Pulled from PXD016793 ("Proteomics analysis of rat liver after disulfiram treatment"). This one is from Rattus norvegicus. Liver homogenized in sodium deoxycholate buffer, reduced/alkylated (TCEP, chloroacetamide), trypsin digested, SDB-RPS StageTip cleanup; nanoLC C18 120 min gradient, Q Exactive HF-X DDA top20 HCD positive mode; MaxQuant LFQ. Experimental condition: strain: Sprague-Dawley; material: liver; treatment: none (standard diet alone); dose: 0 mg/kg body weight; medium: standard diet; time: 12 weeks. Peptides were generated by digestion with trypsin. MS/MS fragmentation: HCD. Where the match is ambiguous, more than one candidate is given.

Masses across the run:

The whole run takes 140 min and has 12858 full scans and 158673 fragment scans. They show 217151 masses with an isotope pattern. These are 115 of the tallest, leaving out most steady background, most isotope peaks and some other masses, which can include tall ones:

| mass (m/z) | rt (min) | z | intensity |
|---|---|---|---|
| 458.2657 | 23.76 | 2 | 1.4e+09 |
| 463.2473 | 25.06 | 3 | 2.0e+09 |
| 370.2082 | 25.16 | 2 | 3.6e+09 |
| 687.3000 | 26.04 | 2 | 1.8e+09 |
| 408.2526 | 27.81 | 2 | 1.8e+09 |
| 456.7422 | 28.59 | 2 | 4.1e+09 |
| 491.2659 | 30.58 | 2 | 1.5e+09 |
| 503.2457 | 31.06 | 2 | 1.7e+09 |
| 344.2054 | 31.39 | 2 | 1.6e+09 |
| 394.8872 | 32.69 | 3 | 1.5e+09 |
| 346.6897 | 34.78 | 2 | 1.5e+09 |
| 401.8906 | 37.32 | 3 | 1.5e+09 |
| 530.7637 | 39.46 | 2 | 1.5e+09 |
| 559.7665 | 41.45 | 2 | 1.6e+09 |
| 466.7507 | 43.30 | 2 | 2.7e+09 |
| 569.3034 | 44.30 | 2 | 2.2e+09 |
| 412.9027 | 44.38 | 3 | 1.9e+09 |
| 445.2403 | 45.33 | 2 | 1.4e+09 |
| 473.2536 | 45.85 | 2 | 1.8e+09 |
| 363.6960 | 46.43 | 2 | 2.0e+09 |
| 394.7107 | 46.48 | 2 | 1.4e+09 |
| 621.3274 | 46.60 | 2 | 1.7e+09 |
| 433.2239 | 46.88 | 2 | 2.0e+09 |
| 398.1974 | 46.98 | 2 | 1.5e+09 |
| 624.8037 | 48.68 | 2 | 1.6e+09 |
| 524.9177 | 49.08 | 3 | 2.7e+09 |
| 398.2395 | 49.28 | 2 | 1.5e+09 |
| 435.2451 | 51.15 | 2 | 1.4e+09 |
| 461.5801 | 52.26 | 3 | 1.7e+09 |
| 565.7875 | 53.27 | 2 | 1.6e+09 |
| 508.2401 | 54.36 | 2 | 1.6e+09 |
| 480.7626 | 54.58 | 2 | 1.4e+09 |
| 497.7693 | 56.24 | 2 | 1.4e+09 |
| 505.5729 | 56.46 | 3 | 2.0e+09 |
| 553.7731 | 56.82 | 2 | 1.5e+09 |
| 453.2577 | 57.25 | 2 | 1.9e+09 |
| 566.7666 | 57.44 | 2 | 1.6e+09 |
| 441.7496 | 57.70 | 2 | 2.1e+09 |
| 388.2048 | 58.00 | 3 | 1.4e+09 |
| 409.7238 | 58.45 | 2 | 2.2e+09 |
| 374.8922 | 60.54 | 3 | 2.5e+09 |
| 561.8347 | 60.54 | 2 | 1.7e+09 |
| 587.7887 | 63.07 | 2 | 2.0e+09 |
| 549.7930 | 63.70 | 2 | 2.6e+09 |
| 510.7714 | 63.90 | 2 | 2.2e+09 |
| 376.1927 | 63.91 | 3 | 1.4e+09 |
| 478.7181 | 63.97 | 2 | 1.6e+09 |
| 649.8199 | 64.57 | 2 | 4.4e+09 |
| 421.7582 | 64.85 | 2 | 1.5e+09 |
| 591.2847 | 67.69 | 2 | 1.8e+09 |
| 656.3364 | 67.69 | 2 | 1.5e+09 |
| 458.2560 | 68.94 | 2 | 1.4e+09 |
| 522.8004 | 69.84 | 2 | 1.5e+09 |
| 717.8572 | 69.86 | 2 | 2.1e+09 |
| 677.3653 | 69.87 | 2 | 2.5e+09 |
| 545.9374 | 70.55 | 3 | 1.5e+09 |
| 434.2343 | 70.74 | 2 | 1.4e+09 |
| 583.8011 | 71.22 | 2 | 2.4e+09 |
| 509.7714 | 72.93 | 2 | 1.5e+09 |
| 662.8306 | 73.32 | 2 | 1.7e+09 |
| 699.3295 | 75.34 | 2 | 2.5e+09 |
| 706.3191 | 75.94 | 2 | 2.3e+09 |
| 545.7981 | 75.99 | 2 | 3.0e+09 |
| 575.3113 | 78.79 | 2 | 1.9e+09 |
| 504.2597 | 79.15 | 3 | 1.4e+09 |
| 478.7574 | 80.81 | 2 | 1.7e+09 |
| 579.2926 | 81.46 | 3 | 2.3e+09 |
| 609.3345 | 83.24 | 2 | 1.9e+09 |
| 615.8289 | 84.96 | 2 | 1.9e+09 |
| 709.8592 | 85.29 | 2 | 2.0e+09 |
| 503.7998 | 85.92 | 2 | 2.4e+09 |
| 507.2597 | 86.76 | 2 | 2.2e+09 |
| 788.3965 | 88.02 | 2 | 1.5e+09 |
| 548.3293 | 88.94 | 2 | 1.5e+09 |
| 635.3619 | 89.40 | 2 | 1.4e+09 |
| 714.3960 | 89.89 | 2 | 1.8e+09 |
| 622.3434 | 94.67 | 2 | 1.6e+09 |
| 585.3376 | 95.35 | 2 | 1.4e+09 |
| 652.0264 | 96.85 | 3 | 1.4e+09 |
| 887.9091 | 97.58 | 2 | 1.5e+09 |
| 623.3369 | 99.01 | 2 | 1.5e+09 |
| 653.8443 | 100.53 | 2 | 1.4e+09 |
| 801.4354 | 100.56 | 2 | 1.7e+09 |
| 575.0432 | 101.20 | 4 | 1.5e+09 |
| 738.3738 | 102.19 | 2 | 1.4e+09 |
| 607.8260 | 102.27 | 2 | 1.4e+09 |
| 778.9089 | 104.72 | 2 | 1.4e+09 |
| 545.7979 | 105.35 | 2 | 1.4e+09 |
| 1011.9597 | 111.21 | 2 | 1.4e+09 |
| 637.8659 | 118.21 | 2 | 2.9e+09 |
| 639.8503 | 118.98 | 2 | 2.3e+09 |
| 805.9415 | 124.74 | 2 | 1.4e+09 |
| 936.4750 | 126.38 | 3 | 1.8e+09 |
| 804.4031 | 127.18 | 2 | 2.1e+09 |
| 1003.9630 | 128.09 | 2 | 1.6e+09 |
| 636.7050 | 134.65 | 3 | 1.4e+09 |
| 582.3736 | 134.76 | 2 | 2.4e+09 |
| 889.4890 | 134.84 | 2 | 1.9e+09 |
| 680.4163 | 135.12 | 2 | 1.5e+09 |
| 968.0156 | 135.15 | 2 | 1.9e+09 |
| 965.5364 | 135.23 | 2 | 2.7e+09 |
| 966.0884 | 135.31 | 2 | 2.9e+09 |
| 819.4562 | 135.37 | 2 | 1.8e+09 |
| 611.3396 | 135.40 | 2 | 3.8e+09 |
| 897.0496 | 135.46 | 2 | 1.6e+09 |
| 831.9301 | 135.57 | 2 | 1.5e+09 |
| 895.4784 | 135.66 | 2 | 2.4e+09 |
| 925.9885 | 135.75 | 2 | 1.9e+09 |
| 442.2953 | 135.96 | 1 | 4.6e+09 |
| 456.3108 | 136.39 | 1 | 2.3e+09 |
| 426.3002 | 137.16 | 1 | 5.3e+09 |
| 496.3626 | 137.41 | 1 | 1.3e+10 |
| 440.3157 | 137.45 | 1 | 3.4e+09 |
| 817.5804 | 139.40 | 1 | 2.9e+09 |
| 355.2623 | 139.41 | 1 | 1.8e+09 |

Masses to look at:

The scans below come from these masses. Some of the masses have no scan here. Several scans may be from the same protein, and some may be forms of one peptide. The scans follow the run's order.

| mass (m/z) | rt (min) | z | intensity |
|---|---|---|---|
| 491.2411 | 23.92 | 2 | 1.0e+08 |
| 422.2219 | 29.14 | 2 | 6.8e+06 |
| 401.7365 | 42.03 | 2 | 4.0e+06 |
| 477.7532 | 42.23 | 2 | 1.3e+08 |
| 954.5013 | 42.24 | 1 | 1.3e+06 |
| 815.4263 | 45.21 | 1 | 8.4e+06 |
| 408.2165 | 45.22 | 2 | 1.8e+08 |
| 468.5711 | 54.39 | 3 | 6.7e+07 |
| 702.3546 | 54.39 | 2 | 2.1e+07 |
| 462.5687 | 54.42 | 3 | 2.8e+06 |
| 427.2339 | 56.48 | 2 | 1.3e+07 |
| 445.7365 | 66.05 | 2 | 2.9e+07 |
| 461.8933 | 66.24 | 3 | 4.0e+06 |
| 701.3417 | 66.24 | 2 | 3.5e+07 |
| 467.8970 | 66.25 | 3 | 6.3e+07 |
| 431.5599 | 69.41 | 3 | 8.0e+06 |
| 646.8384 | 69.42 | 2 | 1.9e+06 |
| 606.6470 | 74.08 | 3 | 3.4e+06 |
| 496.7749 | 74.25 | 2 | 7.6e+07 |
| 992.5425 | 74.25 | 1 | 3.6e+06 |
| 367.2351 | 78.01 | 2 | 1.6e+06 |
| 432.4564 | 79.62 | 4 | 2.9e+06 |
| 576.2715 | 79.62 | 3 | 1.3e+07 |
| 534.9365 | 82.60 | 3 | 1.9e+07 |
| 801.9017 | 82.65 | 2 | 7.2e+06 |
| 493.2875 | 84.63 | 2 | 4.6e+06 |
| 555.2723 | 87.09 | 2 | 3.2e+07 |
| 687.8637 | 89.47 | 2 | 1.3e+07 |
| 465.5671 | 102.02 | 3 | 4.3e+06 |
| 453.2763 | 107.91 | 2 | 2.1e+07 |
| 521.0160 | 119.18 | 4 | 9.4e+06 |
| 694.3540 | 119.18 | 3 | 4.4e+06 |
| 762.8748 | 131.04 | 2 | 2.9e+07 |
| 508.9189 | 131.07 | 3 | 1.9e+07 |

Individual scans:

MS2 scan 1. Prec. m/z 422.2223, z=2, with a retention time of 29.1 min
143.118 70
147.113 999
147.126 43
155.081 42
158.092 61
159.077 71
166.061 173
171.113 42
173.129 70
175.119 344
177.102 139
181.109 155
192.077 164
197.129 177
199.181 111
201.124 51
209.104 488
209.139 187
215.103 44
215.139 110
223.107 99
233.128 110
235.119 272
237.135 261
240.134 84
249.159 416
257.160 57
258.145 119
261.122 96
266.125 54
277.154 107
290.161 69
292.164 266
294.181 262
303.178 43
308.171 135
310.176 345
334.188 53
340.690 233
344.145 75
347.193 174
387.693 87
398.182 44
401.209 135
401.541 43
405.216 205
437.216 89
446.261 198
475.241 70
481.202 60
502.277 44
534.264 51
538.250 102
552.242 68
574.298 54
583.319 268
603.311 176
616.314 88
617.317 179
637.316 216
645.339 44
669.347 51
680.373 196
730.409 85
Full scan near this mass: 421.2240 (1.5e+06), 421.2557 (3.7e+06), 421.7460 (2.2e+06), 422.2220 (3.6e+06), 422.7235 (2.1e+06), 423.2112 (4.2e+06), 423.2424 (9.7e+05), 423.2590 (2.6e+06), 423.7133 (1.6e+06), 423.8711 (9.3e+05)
Peptide matches:
1) YPHVAEK (confidence 0.98)
Protein: Cytochrome P450 2B3 (Cyp2b3, P13107) (or a close relative)
Explained peaks:
147.113	y1
233.128	a2
258.145	y2-H2O
261.122	b2
292.164	y5²⁺
334.188	internal PHV
340.690	y6²⁺
347.193	y3
398.182	b3
437.216	internal HVAE
446.261	y4
534.264	internal PHVAE
583.319	y5
680.373	y6
Another precursor seems to contribute: AHVDEFK (2+, m/z 423.21): b2 209.104, y2 294.181, b3 308.171, y4 538.250, b5 552.242, y5 637.316

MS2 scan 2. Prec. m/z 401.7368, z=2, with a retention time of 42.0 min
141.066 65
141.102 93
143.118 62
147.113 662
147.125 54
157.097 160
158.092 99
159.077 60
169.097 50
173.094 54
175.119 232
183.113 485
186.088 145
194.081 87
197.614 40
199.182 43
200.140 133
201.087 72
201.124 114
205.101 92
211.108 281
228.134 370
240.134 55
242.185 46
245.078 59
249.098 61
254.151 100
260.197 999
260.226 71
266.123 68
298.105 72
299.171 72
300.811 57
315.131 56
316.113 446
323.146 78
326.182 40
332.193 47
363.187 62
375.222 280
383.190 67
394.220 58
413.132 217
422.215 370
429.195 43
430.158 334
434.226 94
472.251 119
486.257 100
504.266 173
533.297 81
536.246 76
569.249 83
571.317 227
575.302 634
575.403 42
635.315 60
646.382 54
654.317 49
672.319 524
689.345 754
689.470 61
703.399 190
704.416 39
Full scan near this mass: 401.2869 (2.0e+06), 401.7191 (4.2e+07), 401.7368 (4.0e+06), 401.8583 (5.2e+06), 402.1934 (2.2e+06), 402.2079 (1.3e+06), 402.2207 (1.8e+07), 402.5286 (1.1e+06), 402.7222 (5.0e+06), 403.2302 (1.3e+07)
Peptide matches:
1) VGLVASEK (confidence 0.90)
Protein: Glucosylceramidase (Gba1, B2RYC9)
Explained peaks:
147.113	y1
157.097	b2
242.185	a3
363.187	y3
434.226	y4
533.297	y5
646.382	y6
703.399	y7
Another precursor seems to contribute: LNAEDIK (2+, m/z 401.72): b2 228.134, y2 260.197, b3 299.171, y3 375.222, y4 504.266, y5 575.302, y6 689.345

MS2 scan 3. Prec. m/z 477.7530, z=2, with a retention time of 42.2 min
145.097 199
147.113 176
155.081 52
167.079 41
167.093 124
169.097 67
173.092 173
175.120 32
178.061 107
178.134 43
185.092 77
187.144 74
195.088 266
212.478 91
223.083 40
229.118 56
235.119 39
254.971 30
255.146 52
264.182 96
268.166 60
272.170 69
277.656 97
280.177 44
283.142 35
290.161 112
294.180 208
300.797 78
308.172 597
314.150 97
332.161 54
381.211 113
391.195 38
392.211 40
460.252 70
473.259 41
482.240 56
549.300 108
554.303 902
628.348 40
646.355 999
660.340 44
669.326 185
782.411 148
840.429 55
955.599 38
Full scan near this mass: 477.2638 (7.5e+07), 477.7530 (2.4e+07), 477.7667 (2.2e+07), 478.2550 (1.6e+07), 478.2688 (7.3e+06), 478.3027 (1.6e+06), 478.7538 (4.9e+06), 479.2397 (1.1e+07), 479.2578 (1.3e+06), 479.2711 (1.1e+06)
Peptide matches:
1) ATLDPNAPR (confidence 0.99)
Protein: Cytochrome P450 2B3 (Cyp2b3, P13107)
Explained peaks:
145.097	a2
155.081	b2-H2O
173.092	b2
175.120	y1
255.146	y2-NH3
268.166	b3-H2O
272.170	y2
277.656	y5²⁺
554.303	y5
669.326	y6
782.411	y7

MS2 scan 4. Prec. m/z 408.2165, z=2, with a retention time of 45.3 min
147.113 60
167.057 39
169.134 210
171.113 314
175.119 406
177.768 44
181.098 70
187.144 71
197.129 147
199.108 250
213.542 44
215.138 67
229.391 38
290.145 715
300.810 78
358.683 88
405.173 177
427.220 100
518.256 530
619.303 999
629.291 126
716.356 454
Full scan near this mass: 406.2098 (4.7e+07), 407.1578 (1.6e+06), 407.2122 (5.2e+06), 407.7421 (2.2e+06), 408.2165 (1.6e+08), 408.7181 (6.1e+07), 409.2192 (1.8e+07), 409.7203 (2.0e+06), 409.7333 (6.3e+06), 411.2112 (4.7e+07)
Peptide matches:
1) VPTLDDR (confidence 0.99)
Protein: Cytochrome P450 2B3 (Cyp2b3, P13107)
Explained peaks:
169.134	a2
171.113	internal PT-CO
175.119	y1
181.098	internal PT-H2O
187.144	internal TL-CO
197.129	b2
199.108	internal PT
215.138	internal TL
290.145	y2
358.683	y6²⁺
405.173	y3
427.220	internal PTLD
518.256	y4
619.303	y5
716.356	y6

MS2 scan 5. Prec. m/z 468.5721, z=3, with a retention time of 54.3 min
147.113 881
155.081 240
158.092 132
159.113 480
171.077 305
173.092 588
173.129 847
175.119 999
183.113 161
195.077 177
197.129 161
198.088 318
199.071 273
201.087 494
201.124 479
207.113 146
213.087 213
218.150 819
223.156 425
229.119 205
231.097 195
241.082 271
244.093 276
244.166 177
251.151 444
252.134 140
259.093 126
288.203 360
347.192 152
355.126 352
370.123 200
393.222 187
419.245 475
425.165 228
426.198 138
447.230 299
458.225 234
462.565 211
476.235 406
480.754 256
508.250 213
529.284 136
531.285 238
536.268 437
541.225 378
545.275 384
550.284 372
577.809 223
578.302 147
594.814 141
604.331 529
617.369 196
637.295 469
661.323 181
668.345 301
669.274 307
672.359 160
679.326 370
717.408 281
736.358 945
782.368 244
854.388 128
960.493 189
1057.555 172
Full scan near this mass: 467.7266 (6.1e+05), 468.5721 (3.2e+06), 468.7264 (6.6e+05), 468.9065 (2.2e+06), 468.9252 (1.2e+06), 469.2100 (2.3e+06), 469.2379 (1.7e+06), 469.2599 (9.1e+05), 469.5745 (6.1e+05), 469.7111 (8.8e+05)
Peptide matches:
1) QSVEDQIKEEAK (confidence 0.99)
Protein: Cytochrome P450 2B3 (Cyp2b3, P13107)
Explained peaks:
147.113	y1
198.088	b2-H2O
199.071	b2-NH3
201.124	y2-NH3
218.150	y2
347.192	y3
426.198	b4-H2O
458.225	y4-H2O
462.565	p-H2O³⁺
476.235	y4
480.754	y8²⁺
536.268	y9-H2O²⁺
541.225	b5-H2O
545.275	y9²⁺
594.814	y10²⁺
604.331	y5
717.408	y6
782.368	b7-H2O
960.493	y8

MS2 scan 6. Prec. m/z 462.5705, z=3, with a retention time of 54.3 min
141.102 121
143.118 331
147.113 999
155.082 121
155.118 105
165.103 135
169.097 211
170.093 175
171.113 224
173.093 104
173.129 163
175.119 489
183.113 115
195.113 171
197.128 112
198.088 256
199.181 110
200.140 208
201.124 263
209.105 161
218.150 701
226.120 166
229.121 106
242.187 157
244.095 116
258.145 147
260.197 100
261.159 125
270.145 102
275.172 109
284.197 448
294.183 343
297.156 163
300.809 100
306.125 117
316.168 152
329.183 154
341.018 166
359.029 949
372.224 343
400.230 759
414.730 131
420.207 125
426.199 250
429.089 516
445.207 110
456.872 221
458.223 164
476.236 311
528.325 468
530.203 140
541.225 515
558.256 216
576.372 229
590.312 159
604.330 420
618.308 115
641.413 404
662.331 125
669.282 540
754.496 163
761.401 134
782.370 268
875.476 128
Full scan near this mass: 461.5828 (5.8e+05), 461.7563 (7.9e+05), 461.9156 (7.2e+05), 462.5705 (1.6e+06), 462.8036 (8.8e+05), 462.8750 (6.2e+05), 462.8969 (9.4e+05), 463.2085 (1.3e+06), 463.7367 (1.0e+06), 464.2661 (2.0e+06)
Relative to scan 5, the neutral mass is about 18.00 Da lighter. Recurring here: scan 5's y1, y2, y4 and y5.
Peptide matches:
1) QSVED[Dehydrated]QIKEEAK (confidence 0.70)
2) QSVE[Dehydrated]DQIKEEAK (confidence 0.10)
3) QS[Dehydrated]VEDQIKEEAK (confidence 0.05)
The doubt is over which residue is modified.
Protein: Cytochrome P450 2B3 (Cyp2b3, P13107)
Explained peaks for the first candidate:
147.113	y1
198.088	b2-H2O
200.140	y2-H2O
201.124	y2-NH3
218.150	y2
297.156	b3-H2O
329.183	y3-H2O
414.730	y7-NH3²⁺
426.199	b4-H2O
458.223	y4-H2O
476.236	y4
541.225	b5
604.330	y5
669.282	b6
782.370	b7

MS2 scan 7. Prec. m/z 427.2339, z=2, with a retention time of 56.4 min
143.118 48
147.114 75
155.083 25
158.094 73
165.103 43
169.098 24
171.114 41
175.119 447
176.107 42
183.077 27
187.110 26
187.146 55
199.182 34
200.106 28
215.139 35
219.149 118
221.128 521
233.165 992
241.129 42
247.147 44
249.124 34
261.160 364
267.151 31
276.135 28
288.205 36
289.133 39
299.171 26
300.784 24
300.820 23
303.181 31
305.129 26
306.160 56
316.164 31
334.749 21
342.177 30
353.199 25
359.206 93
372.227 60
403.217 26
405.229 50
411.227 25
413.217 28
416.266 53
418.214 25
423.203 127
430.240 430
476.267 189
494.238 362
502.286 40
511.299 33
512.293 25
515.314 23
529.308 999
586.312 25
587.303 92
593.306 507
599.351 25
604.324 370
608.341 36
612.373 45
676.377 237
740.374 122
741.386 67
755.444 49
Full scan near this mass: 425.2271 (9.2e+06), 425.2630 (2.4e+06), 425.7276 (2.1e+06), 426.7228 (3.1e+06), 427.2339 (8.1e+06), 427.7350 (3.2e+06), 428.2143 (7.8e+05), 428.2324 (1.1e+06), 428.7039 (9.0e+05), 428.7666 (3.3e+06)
Peptide matches:
1) LFVATM[Oxidation]R (confidence 0.98)
Protein: Cytochrome P450 2B3 (Cyp2b3, P13107)
Explained peaks:
158.094	y1-NH3
175.119	y1
233.165	a2
261.160	b2
305.129	y2-NH3
359.206	y3-CH4SO
423.203	y3
430.240	y4-CH4SO
494.238	y4
529.308	y5-CH4SO
593.306	y5
676.377	y6-CH4SO
740.374	y6

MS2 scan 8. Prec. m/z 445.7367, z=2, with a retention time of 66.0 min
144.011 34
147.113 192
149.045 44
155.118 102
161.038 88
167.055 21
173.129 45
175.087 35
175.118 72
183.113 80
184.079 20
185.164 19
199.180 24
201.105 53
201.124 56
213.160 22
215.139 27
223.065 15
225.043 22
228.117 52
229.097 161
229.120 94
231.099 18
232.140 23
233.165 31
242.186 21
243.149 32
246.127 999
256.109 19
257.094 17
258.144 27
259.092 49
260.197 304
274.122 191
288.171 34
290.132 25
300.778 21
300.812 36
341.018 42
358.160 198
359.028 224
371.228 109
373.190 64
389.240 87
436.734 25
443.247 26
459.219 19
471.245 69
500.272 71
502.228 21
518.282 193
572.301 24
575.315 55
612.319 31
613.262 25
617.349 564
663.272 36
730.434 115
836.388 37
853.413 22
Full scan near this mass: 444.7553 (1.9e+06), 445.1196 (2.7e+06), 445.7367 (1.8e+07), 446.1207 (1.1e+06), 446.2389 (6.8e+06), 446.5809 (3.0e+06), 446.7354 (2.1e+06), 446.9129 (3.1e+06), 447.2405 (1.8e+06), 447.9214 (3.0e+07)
Peptide matches:
1) C[Carbamidomethyl]LVEELK (confidence 0.99)
Protein: Cytochrome P450 2B3 (Cyp2b3, P13107) (or a close relative)
Explained peaks:
147.113	y1
185.164	internal LV-CO
201.124	internal VE-CO
213.160	internal LV
229.120	internal VE
231.099	internal EE-CO
242.186	y2-H2O
246.127	a2
256.109	b2-H2O
259.092	internal EE
260.197	y2
274.122	b2
358.160	internal VEE
371.228	y3-H2O
373.190	b3
389.240	y3
436.734	p-H2O²⁺
471.245	internal LVEE
500.272	y4-H2O
502.228	b4
518.282	y4
613.262	b5-H2O
617.349	y5
730.434	y6

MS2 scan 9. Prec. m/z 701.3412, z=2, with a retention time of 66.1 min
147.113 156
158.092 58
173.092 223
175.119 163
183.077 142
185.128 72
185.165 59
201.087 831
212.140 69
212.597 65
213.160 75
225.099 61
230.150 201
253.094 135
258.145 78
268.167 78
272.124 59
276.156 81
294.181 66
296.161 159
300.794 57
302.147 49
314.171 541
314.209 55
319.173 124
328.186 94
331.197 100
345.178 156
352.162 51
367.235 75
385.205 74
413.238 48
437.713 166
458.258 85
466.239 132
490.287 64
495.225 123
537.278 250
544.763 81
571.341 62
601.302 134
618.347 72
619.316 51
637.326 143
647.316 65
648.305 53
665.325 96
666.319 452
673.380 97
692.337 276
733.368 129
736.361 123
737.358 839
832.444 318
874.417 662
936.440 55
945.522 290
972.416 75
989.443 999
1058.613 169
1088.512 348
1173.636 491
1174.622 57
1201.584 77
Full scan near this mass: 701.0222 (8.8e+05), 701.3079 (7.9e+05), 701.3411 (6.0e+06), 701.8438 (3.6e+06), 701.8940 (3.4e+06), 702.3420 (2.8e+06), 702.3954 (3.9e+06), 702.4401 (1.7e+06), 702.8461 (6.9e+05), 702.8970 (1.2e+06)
Peptide matches:
1) EALVDHAEAFSGR (confidence 0.99)
Protein: Cytochrome P450 2B3 (Cyp2b3, P13107)
Explained peaks:
158.092	y1-NH3
173.092	a2
175.119	y1
183.077	b2-H2O
185.128	internal AL
185.165	internal LV-CO
201.087	b2
213.160	internal LV
225.099	internal DH-CO
253.094	internal DH
272.124	internal AEA
296.161	b3-H2O
302.147	y3-NH3
314.171	b3
319.173	y3
328.186	internal LVD
352.162	internal VDH
413.238	b4
437.713	y8²⁺
466.239	y4
495.225	y9²⁺
537.278	y5
544.763	y10²⁺
601.302	y11²⁺
637.326	a6
647.316	b6-H2O
648.305	y6-H2O
665.325	b6
666.319	y6
692.337	p-H2O²⁺
736.361	b7
737.358	y7
874.417	y8
936.440	b9
972.416	y9-NH3
989.443	y9
1088.512	y10
Another precursor seems to contribute: TKDLIVDQTIEK (2+, m/z 701.89): y1 147.113, b2 230.150, y2 276.156, b3 345.178, b4 458.258, y4 490.287, b5 571.341, y5 618.347, y6 733.368, y7 832.444, y8 945.522, y9 1058.613, y10 1173.636

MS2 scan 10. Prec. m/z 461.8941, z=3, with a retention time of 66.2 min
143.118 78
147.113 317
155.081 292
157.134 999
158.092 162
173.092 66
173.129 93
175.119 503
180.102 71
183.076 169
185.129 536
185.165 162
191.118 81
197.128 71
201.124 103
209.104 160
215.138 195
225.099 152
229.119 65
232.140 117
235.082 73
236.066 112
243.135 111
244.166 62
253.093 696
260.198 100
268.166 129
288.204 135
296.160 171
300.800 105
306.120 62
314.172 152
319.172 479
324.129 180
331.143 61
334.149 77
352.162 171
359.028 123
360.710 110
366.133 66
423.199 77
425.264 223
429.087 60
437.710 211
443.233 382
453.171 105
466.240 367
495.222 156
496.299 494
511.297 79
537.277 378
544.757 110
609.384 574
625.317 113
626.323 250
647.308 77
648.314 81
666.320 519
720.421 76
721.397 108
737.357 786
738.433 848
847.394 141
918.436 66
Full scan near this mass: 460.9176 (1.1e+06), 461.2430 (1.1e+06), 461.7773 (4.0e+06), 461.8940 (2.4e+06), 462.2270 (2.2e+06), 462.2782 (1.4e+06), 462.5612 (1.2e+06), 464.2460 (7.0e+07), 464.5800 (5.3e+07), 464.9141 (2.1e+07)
Against scan 9, the neutral mass is about 18.01 Da lighter. Shared peaks include that scan's y3, y4, y5, y6, y7, y8²⁺, y9²⁺ and y10²⁺. Shifted by that mass: that scan's b2 to 183.076, b3 to 296.160, b6 to 647.308, b9 to 918.436.
Peptide matches:
1) [Glu->pyro-Glu]-EALVDHAEAFSGR (confidence 0.70)
Protein: Cytochrome P450 2B3 (Cyp2b3, P13107), if the peptide is right
Explained peaks:
155.081	a2
158.092	y1-NH3
175.119	y1
183.076	b2
232.140	y2
268.166	a3
296.160	b3
319.172	y3
324.129	internal DHA
352.162	internal VDH
423.199	internal VDHA
437.710	y8²⁺
453.171	internal DHAE
466.240	y4
495.222	y9²⁺
537.277	y5
544.757	y10²⁺
647.308	b6
648.314	y6-H2O
666.320	y6
737.357	y7
847.394	b8
918.436	b9

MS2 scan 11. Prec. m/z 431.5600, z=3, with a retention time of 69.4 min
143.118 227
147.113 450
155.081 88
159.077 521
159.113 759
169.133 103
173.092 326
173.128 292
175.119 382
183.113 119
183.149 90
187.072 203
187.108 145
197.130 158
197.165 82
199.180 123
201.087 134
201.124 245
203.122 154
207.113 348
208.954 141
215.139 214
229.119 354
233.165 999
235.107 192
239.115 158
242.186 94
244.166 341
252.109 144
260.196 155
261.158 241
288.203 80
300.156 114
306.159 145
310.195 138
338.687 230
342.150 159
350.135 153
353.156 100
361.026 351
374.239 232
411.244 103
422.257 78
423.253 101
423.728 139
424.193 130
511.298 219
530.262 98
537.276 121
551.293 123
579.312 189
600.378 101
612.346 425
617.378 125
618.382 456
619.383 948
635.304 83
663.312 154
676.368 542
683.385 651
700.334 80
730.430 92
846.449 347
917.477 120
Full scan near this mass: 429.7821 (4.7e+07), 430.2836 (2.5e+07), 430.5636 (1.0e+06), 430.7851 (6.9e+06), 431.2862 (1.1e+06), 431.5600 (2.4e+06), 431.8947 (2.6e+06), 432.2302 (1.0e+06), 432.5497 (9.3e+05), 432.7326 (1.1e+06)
Peptide matches:
1) FLDAYATHNIK (confidence 0.99)
Protein: Glucosylceramidase (Gba1, B2RYC9)
Explained peaks:
147.113	y1
233.165	a2
242.186	y2-H2O
260.196	y2
261.158	b2
300.156	internal LDA
350.135	internal DAY
353.156	internal THN
374.239	y3
423.728	y7²⁺
424.193	internal ATHN
511.298	y4
612.346	y5
663.312	b6-H2O
683.385	y6
846.449	y7
917.477	y8

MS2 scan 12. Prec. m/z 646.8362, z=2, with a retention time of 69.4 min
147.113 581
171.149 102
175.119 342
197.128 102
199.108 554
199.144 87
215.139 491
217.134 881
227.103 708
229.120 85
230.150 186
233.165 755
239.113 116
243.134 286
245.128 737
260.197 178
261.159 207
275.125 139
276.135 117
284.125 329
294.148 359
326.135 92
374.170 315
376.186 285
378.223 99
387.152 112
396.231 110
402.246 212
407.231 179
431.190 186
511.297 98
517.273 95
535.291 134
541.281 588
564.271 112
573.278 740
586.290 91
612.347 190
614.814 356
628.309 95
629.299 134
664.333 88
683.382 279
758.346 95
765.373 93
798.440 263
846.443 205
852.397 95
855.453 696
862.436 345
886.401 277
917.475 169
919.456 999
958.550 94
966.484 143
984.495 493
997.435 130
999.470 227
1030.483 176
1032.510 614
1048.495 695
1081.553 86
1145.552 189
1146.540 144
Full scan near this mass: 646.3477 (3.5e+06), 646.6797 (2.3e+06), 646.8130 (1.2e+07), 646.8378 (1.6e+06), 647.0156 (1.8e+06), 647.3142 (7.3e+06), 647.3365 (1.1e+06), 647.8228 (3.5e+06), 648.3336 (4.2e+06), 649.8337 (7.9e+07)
The same neutral mass as scan 11, in a different charge state and at about the same time. The peaks in common include scan 11's b2, y1, y2, y4, y5, y6, y7 and y8.
Peptide matches:
1) FLDAYATHNIK (confidence 0.99)
Protein: Glucosylceramidase (Gba1, B2RYC9)
Explained peaks:
147.113	y1
233.165	a2
260.197	y2
261.159	b2
376.186	b3
511.297	y4
612.347	y5
683.382	y6
846.443	y7
917.475	y8
1032.510	y9
Another precursor seems to contribute: FPEGPTEQLM[Oxidation]K (2+, m/z 646.81): b2 245.128, y2 294.148, b3 374.170, y3 407.231, b4 431.190, y4 535.291, y5 664.333, y7 862.436, y8 919.456, y9 1048.495, y10 1145.552

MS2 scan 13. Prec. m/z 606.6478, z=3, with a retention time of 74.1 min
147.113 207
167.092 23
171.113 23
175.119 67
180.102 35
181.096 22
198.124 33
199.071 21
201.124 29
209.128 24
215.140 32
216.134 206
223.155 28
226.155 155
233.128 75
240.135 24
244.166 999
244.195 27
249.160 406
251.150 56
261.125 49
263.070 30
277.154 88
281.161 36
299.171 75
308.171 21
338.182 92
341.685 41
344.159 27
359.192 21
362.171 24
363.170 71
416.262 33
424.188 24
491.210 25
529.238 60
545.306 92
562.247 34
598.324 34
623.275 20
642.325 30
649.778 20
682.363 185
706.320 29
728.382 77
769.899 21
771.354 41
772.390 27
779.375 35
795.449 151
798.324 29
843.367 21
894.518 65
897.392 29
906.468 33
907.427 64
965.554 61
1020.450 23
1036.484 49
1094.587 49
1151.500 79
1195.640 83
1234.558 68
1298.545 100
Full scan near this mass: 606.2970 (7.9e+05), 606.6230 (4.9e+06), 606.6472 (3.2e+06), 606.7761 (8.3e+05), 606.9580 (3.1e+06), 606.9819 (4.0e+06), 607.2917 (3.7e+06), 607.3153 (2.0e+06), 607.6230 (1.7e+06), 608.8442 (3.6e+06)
Peptide matches:
1) SKM[Oxidation]PYTEAVIHEIQR (confidence 0.99)
Protein: Cytochrome P450 2B3 (Cyp2b3, P13107)
Explained peaks:
175.119	y1
198.124	b2-H2O
216.134	b2
299.171	b3-CH4SO
341.685	y5²⁺
344.159	internal PYT-H2O
362.171	internal PYT
363.170	b3
416.262	y3
491.210	internal PYTE
545.306	y4
562.247	internal PYTEA
598.324	y10²⁺
682.363	y5
706.320	b6-H2O
728.382	y12²⁺
795.449	y6
894.518	y7
965.554	y8
1094.587	y9
1195.640	y10

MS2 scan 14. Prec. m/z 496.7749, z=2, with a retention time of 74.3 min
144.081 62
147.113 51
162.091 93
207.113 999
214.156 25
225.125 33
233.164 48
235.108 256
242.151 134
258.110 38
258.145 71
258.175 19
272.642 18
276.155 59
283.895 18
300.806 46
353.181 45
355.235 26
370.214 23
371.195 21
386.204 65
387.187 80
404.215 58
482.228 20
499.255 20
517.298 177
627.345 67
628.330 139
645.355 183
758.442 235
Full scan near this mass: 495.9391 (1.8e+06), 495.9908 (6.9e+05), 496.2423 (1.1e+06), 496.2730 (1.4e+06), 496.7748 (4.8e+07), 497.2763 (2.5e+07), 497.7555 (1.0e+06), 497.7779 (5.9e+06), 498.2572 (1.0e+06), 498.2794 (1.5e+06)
Peptide matches:
1) SFIQLQEK (confidence 0.99)
Protein: Cytochrome P450 2B3 (Cyp2b3, P13107)
Explained peaks:
147.113	y1
207.113	a2
214.156	internal IQ-CO
235.108	b2
242.151	internal IQ
258.110	internal QE
258.145	y2-H2O
276.155	y2
353.181	internal LQE-H2O
355.235	internal IQL
371.195	internal LQE
386.204	y3-H2O
387.187	y3-NH3
404.215	y3
499.255	internal QLQE
517.298	y4
627.345	y5-H2O
628.330	y5-NH3
645.355	y5
758.442	y6

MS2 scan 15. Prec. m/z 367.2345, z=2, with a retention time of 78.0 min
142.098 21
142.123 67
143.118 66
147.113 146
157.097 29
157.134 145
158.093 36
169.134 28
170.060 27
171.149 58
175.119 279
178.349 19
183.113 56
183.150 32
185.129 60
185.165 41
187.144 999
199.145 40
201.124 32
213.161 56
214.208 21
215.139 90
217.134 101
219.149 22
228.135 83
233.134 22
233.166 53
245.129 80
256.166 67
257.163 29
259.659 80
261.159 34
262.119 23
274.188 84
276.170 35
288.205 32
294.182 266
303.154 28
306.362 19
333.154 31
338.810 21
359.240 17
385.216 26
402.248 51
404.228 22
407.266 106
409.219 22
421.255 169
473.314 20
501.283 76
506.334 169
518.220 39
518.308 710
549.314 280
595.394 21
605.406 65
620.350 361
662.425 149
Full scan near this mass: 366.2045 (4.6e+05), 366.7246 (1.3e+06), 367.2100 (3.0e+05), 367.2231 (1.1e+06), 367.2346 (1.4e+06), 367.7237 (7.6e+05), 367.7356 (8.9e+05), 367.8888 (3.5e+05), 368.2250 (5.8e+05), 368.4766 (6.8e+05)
Peptide matches:
1) AGVVLFK (confidence 0.99)
Protein: Damage-control phosphatase ARMT1 (Armt1, Q6AYT5)
Explained peaks:
147.113	y1
228.135	b3
276.170	y2-H2O
294.182	y2
407.266	y3
506.334	y4
605.406	y5
662.425	y6

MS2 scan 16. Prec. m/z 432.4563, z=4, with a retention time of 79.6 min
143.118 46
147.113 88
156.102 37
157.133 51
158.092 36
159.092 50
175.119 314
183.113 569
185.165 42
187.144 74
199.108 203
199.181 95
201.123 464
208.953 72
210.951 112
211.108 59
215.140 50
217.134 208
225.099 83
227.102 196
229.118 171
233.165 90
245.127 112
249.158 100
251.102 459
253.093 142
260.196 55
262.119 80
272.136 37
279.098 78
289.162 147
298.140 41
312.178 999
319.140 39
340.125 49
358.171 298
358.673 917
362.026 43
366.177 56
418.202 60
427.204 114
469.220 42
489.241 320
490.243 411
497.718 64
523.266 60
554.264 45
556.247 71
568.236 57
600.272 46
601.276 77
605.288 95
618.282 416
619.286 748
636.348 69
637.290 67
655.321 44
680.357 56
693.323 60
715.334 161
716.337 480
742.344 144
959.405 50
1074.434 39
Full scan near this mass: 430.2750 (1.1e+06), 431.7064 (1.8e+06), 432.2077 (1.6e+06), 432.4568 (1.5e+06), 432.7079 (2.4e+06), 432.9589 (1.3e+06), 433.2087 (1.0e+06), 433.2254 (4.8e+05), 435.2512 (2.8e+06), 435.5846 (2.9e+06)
Peptide matches:
1) EVLDYIDHSVEN[Deamidated]HR (confidence 0.99)
Protein: Cytochrome P450 2B3 (Cyp2b3, P13107)
Explained peaks:
158.092	y1-NH3
175.119	y1
201.123	a2
211.108	b2-H2O
229.118	b2
312.178	y2
340.125	internal DHS
366.177	internal IDH
427.204	y3
497.718	y8²⁺
554.264	y9²⁺
556.247	y4
655.321	y5
742.344	y6

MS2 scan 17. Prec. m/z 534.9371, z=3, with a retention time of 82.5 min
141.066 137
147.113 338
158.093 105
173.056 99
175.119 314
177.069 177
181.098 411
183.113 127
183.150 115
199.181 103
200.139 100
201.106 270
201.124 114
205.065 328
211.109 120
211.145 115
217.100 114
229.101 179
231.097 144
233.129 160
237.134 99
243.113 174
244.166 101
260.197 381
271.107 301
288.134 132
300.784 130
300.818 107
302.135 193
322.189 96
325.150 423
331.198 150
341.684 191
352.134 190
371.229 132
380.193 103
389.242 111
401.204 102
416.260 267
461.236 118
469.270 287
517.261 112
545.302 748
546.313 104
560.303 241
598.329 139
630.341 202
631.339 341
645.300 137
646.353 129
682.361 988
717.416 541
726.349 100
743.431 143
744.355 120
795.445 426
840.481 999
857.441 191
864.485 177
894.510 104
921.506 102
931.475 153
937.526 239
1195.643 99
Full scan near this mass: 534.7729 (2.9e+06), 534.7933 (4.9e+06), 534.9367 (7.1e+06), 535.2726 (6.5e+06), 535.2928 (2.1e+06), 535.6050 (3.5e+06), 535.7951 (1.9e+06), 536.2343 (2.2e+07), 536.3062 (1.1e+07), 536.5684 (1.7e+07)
Relative to scan 13, the neutral mass is about 215.13 Da lighter. The peaks in common include scan 13's y3, y4, y5, y5²⁺, y6, y7, y10 and y10²⁺.
Peptide matches:
1) M[Oxidation]PYTEAVIHEIQR (confidence 0.99)
Protein: Cytochrome P450 2B3 (Cyp2b3, P13107) (or a close relative)
Explained peaks:
158.093	y1-NH3
175.119	y1
181.098	b2-CH4SO
217.100	a2
302.135	internal TEA
341.684	y5²⁺
380.193	internal IHE
401.204	internal TEAV
416.260	y3
545.302	y4
598.329	y10²⁺
682.361	y5
744.355	b7-CH4SO
795.445	y6
857.441	b8-CH4SO
894.510	y7
1195.643	y10
Another precursor seems to contribute: MPPLIADSPK (2+, m/z 534.79): y1 147.113, b2 229.101, y2 244.166, y3 331.198, y5 517.261, y6 630.341, y7 743.431, y8 840.481, y9 937.526

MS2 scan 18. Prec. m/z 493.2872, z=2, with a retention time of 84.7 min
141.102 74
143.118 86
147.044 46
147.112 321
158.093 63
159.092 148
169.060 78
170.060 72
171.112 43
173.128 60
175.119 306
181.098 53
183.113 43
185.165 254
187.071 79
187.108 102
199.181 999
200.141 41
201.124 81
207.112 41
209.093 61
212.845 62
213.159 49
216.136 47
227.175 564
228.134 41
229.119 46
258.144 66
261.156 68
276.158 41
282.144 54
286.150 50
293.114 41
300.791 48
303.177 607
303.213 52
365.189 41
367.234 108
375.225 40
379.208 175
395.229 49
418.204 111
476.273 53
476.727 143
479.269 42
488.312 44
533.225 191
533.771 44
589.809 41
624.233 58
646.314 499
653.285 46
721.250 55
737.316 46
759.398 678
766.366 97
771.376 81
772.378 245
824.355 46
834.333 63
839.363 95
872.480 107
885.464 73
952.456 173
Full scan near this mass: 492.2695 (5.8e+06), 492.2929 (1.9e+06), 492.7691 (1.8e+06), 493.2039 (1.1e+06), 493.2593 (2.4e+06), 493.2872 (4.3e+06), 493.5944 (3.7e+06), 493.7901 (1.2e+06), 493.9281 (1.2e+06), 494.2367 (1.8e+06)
Peptide matches:
1) LLILDDQR (confidence 0.99)
Protein: Glucosylceramidase (Gba1, B2RYC9)
Explained peaks:
158.093	y1-NH3
175.119	y1
199.181	a2
201.124	internal LD-CO
227.175	b2
229.119	internal LD
286.150	y2-NH3
303.177	y2
418.204	y3
533.225	y4
646.314	y5
759.398	y6
872.480	y7

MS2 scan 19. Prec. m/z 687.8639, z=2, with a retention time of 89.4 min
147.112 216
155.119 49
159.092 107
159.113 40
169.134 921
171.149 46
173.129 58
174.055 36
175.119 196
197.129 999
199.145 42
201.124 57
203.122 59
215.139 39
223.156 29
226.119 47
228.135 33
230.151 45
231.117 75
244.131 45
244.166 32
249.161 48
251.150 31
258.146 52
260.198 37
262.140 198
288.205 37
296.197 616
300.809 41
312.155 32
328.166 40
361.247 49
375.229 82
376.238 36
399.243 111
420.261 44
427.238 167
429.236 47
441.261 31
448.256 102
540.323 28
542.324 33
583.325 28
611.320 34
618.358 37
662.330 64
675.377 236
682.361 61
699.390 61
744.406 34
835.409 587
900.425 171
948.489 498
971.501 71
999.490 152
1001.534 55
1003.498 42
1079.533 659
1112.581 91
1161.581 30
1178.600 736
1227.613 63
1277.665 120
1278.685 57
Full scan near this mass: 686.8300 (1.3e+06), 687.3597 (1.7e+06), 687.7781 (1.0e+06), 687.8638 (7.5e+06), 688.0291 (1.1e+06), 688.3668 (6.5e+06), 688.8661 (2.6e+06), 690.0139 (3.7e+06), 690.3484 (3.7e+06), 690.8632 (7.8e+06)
Peptide matches:
1) PVVMLC[Carbamidomethyl]GTQTIR (confidence 0.99)
Protein: Cytochrome P450 2B3 (Cyp2b3, P13107)
Explained peaks:
169.134	a2
171.149	internal VV-CO
175.119	y1
197.129	b2
199.145	internal VV
203.122	internal VM-CO
215.139	internal TI
231.117	internal VM
288.205	y2
296.197	b3
399.243	a4
427.238	b4
540.323	b5
618.358	y5
675.377	y6
835.409	y7
948.489	y8
1079.533	y9
1161.581	y10-NH3
1178.600	y10
1277.665	y11

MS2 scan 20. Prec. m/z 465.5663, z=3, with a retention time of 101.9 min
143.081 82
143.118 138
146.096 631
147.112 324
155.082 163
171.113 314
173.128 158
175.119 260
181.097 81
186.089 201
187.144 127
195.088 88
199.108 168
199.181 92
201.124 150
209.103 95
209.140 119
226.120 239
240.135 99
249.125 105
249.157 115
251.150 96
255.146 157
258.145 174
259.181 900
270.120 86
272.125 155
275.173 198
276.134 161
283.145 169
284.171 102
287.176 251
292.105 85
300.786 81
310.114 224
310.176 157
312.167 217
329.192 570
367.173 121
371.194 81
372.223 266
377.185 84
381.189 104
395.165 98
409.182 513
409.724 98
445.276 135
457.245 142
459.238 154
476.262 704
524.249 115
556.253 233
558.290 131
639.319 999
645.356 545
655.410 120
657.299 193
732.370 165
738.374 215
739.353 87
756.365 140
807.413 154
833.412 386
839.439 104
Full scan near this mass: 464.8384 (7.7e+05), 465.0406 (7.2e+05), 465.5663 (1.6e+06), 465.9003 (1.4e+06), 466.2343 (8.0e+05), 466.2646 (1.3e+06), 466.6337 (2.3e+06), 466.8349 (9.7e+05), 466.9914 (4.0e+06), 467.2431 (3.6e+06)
Peptide matches:
1) HGDVFTVYFGPR (confidence 0.99)
Protein: Cytochrome P450 2B3 (Cyp2b3, P13107)
Explained peaks:
175.119	y1
195.088	b2
255.146	y2-NH3
272.125	internal GDV
292.105	b3-H2O
310.114	b3
312.167	y3-NH3
329.192	y3
381.189	a4
409.182	b4
459.238	y4-NH3
476.262	y4
556.253	b5
639.319	y5
657.299	b6
756.365	b7
839.439	y7

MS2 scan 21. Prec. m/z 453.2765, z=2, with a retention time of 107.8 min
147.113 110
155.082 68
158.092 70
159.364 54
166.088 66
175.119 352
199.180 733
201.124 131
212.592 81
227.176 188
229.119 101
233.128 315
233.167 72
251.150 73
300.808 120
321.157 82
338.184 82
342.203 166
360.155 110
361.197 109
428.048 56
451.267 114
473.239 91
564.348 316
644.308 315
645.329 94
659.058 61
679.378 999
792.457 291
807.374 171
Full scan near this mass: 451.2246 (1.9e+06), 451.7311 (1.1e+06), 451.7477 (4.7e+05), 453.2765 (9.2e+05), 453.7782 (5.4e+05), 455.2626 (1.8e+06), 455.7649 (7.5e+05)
Peptide matches:
1) LLDLLYR (confidence 0.99)
Protein: Cytochrome P450 2B3 (Cyp2b3, P13107)
Explained peaks:
158.092	y1-NH3
175.119	y1
199.180	a2
201.124	internal LD-CO
227.176	b2
229.119	internal LD
321.157	y2-NH3
338.184	y2
342.203	b3
451.267	y3
564.348	y4
679.378	y5
792.457	y6

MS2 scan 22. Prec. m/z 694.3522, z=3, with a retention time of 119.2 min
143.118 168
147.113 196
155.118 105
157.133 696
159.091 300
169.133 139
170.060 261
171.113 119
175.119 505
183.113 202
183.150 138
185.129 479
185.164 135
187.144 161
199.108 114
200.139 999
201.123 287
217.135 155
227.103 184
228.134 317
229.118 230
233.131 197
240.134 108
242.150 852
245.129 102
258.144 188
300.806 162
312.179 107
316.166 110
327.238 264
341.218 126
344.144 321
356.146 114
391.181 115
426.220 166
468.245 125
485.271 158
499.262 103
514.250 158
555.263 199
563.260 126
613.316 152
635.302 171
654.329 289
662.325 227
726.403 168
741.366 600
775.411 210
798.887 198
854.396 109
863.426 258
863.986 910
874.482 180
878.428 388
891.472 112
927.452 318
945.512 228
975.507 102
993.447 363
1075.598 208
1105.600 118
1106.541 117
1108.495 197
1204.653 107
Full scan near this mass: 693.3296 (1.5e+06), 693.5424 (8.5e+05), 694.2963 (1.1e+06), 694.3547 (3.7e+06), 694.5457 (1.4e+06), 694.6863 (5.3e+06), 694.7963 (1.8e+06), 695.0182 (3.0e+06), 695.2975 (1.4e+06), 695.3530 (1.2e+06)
Peptide matches:
1) NLKEVLDYIDHSVENHR (confidence 0.99)
Protein: Cytochrome P450 2B3 (Cyp2b3, P13107)
Explained peaks:
175.119	y1
200.139	a2
228.134	b2
312.179	y2
426.220	y3
468.245	b4-NH3
485.271	b4
555.263	y4
635.302	y10²⁺
654.329	y5
662.325	b11-NH3²⁺
741.366	y6
798.887	y13²⁺
854.396	y14-H2O²⁺
863.426	y14²⁺
878.428	y7
927.452	y15²⁺
975.507	b8
993.447	y8
1106.541	y9

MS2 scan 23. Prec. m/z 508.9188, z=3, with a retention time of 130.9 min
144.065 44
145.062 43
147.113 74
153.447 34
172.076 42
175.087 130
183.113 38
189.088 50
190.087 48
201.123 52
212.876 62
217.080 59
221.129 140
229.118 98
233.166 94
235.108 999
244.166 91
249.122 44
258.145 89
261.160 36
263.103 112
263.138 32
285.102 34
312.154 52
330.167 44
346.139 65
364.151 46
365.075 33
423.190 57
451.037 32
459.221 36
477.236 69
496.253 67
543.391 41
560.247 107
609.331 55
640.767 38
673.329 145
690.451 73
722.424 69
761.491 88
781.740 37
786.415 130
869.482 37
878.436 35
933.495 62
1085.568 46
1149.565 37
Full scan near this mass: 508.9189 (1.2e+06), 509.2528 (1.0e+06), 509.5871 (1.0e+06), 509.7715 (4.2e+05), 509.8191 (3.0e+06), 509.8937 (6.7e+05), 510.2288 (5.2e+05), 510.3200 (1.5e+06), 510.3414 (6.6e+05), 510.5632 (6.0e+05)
Peptide matches:
1) DFIDTFLLHM[Oxidation]EK (confidence 0.99)
Protein: Cytochrome P450 2B3 (Cyp2b3, P13107)
Explained peaks:
147.113	y1
189.088	internal DT-CO
201.123	internal ID-CO
217.080	internal DT
221.129	internal TF-CO
229.118	internal ID
233.166	internal FI-CO
235.108	a2
249.122	internal TF
258.145	y2-H2O
261.160	internal FI
263.103	b2
285.102	internal HM[Oxidation]
312.154	internal IDT-H2O
330.167	internal IDT
346.139	internal DTF-H2O
364.151	internal DTF
423.190	y3
477.236	internal FIDT
496.253	y4-CH4SO
560.247	y4
609.331	y5-CH4SO
673.329	y5
722.424	y6-CH4SO
786.415	y6
869.482	y7-CH4SO
933.495	y7
1085.568	y9-CH4SO
1149.565	y9

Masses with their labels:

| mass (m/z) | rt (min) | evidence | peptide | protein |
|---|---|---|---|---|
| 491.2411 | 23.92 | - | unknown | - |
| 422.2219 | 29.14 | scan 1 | YPHVAEK | Cyp2b3 (or a close relative) |
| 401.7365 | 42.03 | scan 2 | VGLVASEK | Gba1 |
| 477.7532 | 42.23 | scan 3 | ATLDPNAPR | Cyp2b3 |
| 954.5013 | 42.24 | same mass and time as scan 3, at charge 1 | ATLDPNAPR | Cyp2b3 |
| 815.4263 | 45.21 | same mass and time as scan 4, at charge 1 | VPTLDDR | Cyp2b3 |
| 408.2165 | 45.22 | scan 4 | VPTLDDR | Cyp2b3 |
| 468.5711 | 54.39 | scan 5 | QSVEDQIKEEAK | Cyp2b3 |
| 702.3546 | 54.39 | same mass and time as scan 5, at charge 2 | QSVEDQIKEEAK | Cyp2b3 |
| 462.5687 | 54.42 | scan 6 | QSVED[Dehydrated]QIKEEAK (site uncertain) | Cyp2b3 |
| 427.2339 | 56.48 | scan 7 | LFVATM[Oxidation]R | Cyp2b3 |
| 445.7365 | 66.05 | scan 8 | C[Carbamidomethyl]LVEELK | Cyp2b3 (or a close relative) |
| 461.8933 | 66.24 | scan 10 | [Glu->pyro-Glu]-EALVDHAEAFSGR (uncertain) | Cyp2b3, if the peptide is right |
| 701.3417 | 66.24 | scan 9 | EALVDHAEAFSGR | Cyp2b3 |
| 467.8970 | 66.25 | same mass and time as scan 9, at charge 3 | EALVDHAEAFSGR | Cyp2b3 |
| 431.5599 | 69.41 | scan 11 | FLDAYATHNIK | Gba1 |
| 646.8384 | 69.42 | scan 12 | FLDAYATHNIK | Gba1 |
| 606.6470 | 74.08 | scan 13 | SKM[Oxidation]PYTEAVIHEIQR | Cyp2b3 |
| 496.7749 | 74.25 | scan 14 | SFIQLQEK | Cyp2b3 |
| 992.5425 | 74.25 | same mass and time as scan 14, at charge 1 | SFIQLQEK | Cyp2b3 |
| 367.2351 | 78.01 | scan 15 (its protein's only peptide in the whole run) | AGVVLFK | Armt1 (rests on one peptide) |
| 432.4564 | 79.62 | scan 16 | EVLDYIDHSVEN[Deamidated]HR | Cyp2b3 |
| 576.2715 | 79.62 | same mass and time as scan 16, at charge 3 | EVLDYIDHSVEN[Deamidated]HR | Cyp2b3 |
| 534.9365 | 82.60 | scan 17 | M[Oxidation]PYTEAVIHEIQR | Cyp2b3 (or a close relative) |
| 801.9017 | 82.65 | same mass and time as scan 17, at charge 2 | M[Oxidation]PYTEAVIHEIQR | Cyp2b3 (or a close relative) |
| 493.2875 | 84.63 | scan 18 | LLILDDQR | Gba1 |
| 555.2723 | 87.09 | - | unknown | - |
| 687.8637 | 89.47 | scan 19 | PVVMLC[Carbamidomethyl]GTQTIR | Cyp2b3 |
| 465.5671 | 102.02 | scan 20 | HGDVFTVYFGPR | Cyp2b3 |
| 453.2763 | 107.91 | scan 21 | LLDLLYR | Cyp2b3 |
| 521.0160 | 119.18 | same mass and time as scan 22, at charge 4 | NLKEVLDYIDHSVENHR | Cyp2b3 |
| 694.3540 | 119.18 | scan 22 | NLKEVLDYIDHSVENHR | Cyp2b3 |
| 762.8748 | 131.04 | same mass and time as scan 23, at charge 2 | DFIDTFLLHM[Oxidation]EK | Cyp2b3 |
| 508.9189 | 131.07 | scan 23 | DFIDTFLLHM[Oxidation]EK | Cyp2b3 |

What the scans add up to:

- Scans 1, 3, 4, 5, 6, 7, 8, 9, 13, 14, 16, 17, 19, 20, 21, 22 and 23: 16 peptides of Cytochrome P450 2B3 (Cyp2b3, P13107). These scans cover residues 54-98, 127-133, 140-158, 198-204, 237-274, 317-323 and 337-358 of its 491 residues. 3 of the peptides could also come from a close relative. Scan 10 may belong here too.
- Scans 2, 11, 12 and 18: 3 peptides of Glucosylceramidase (Gba1, B2RYC9). These scans cover residues 235-245, 296-303 and 452-459 of its 515 residues.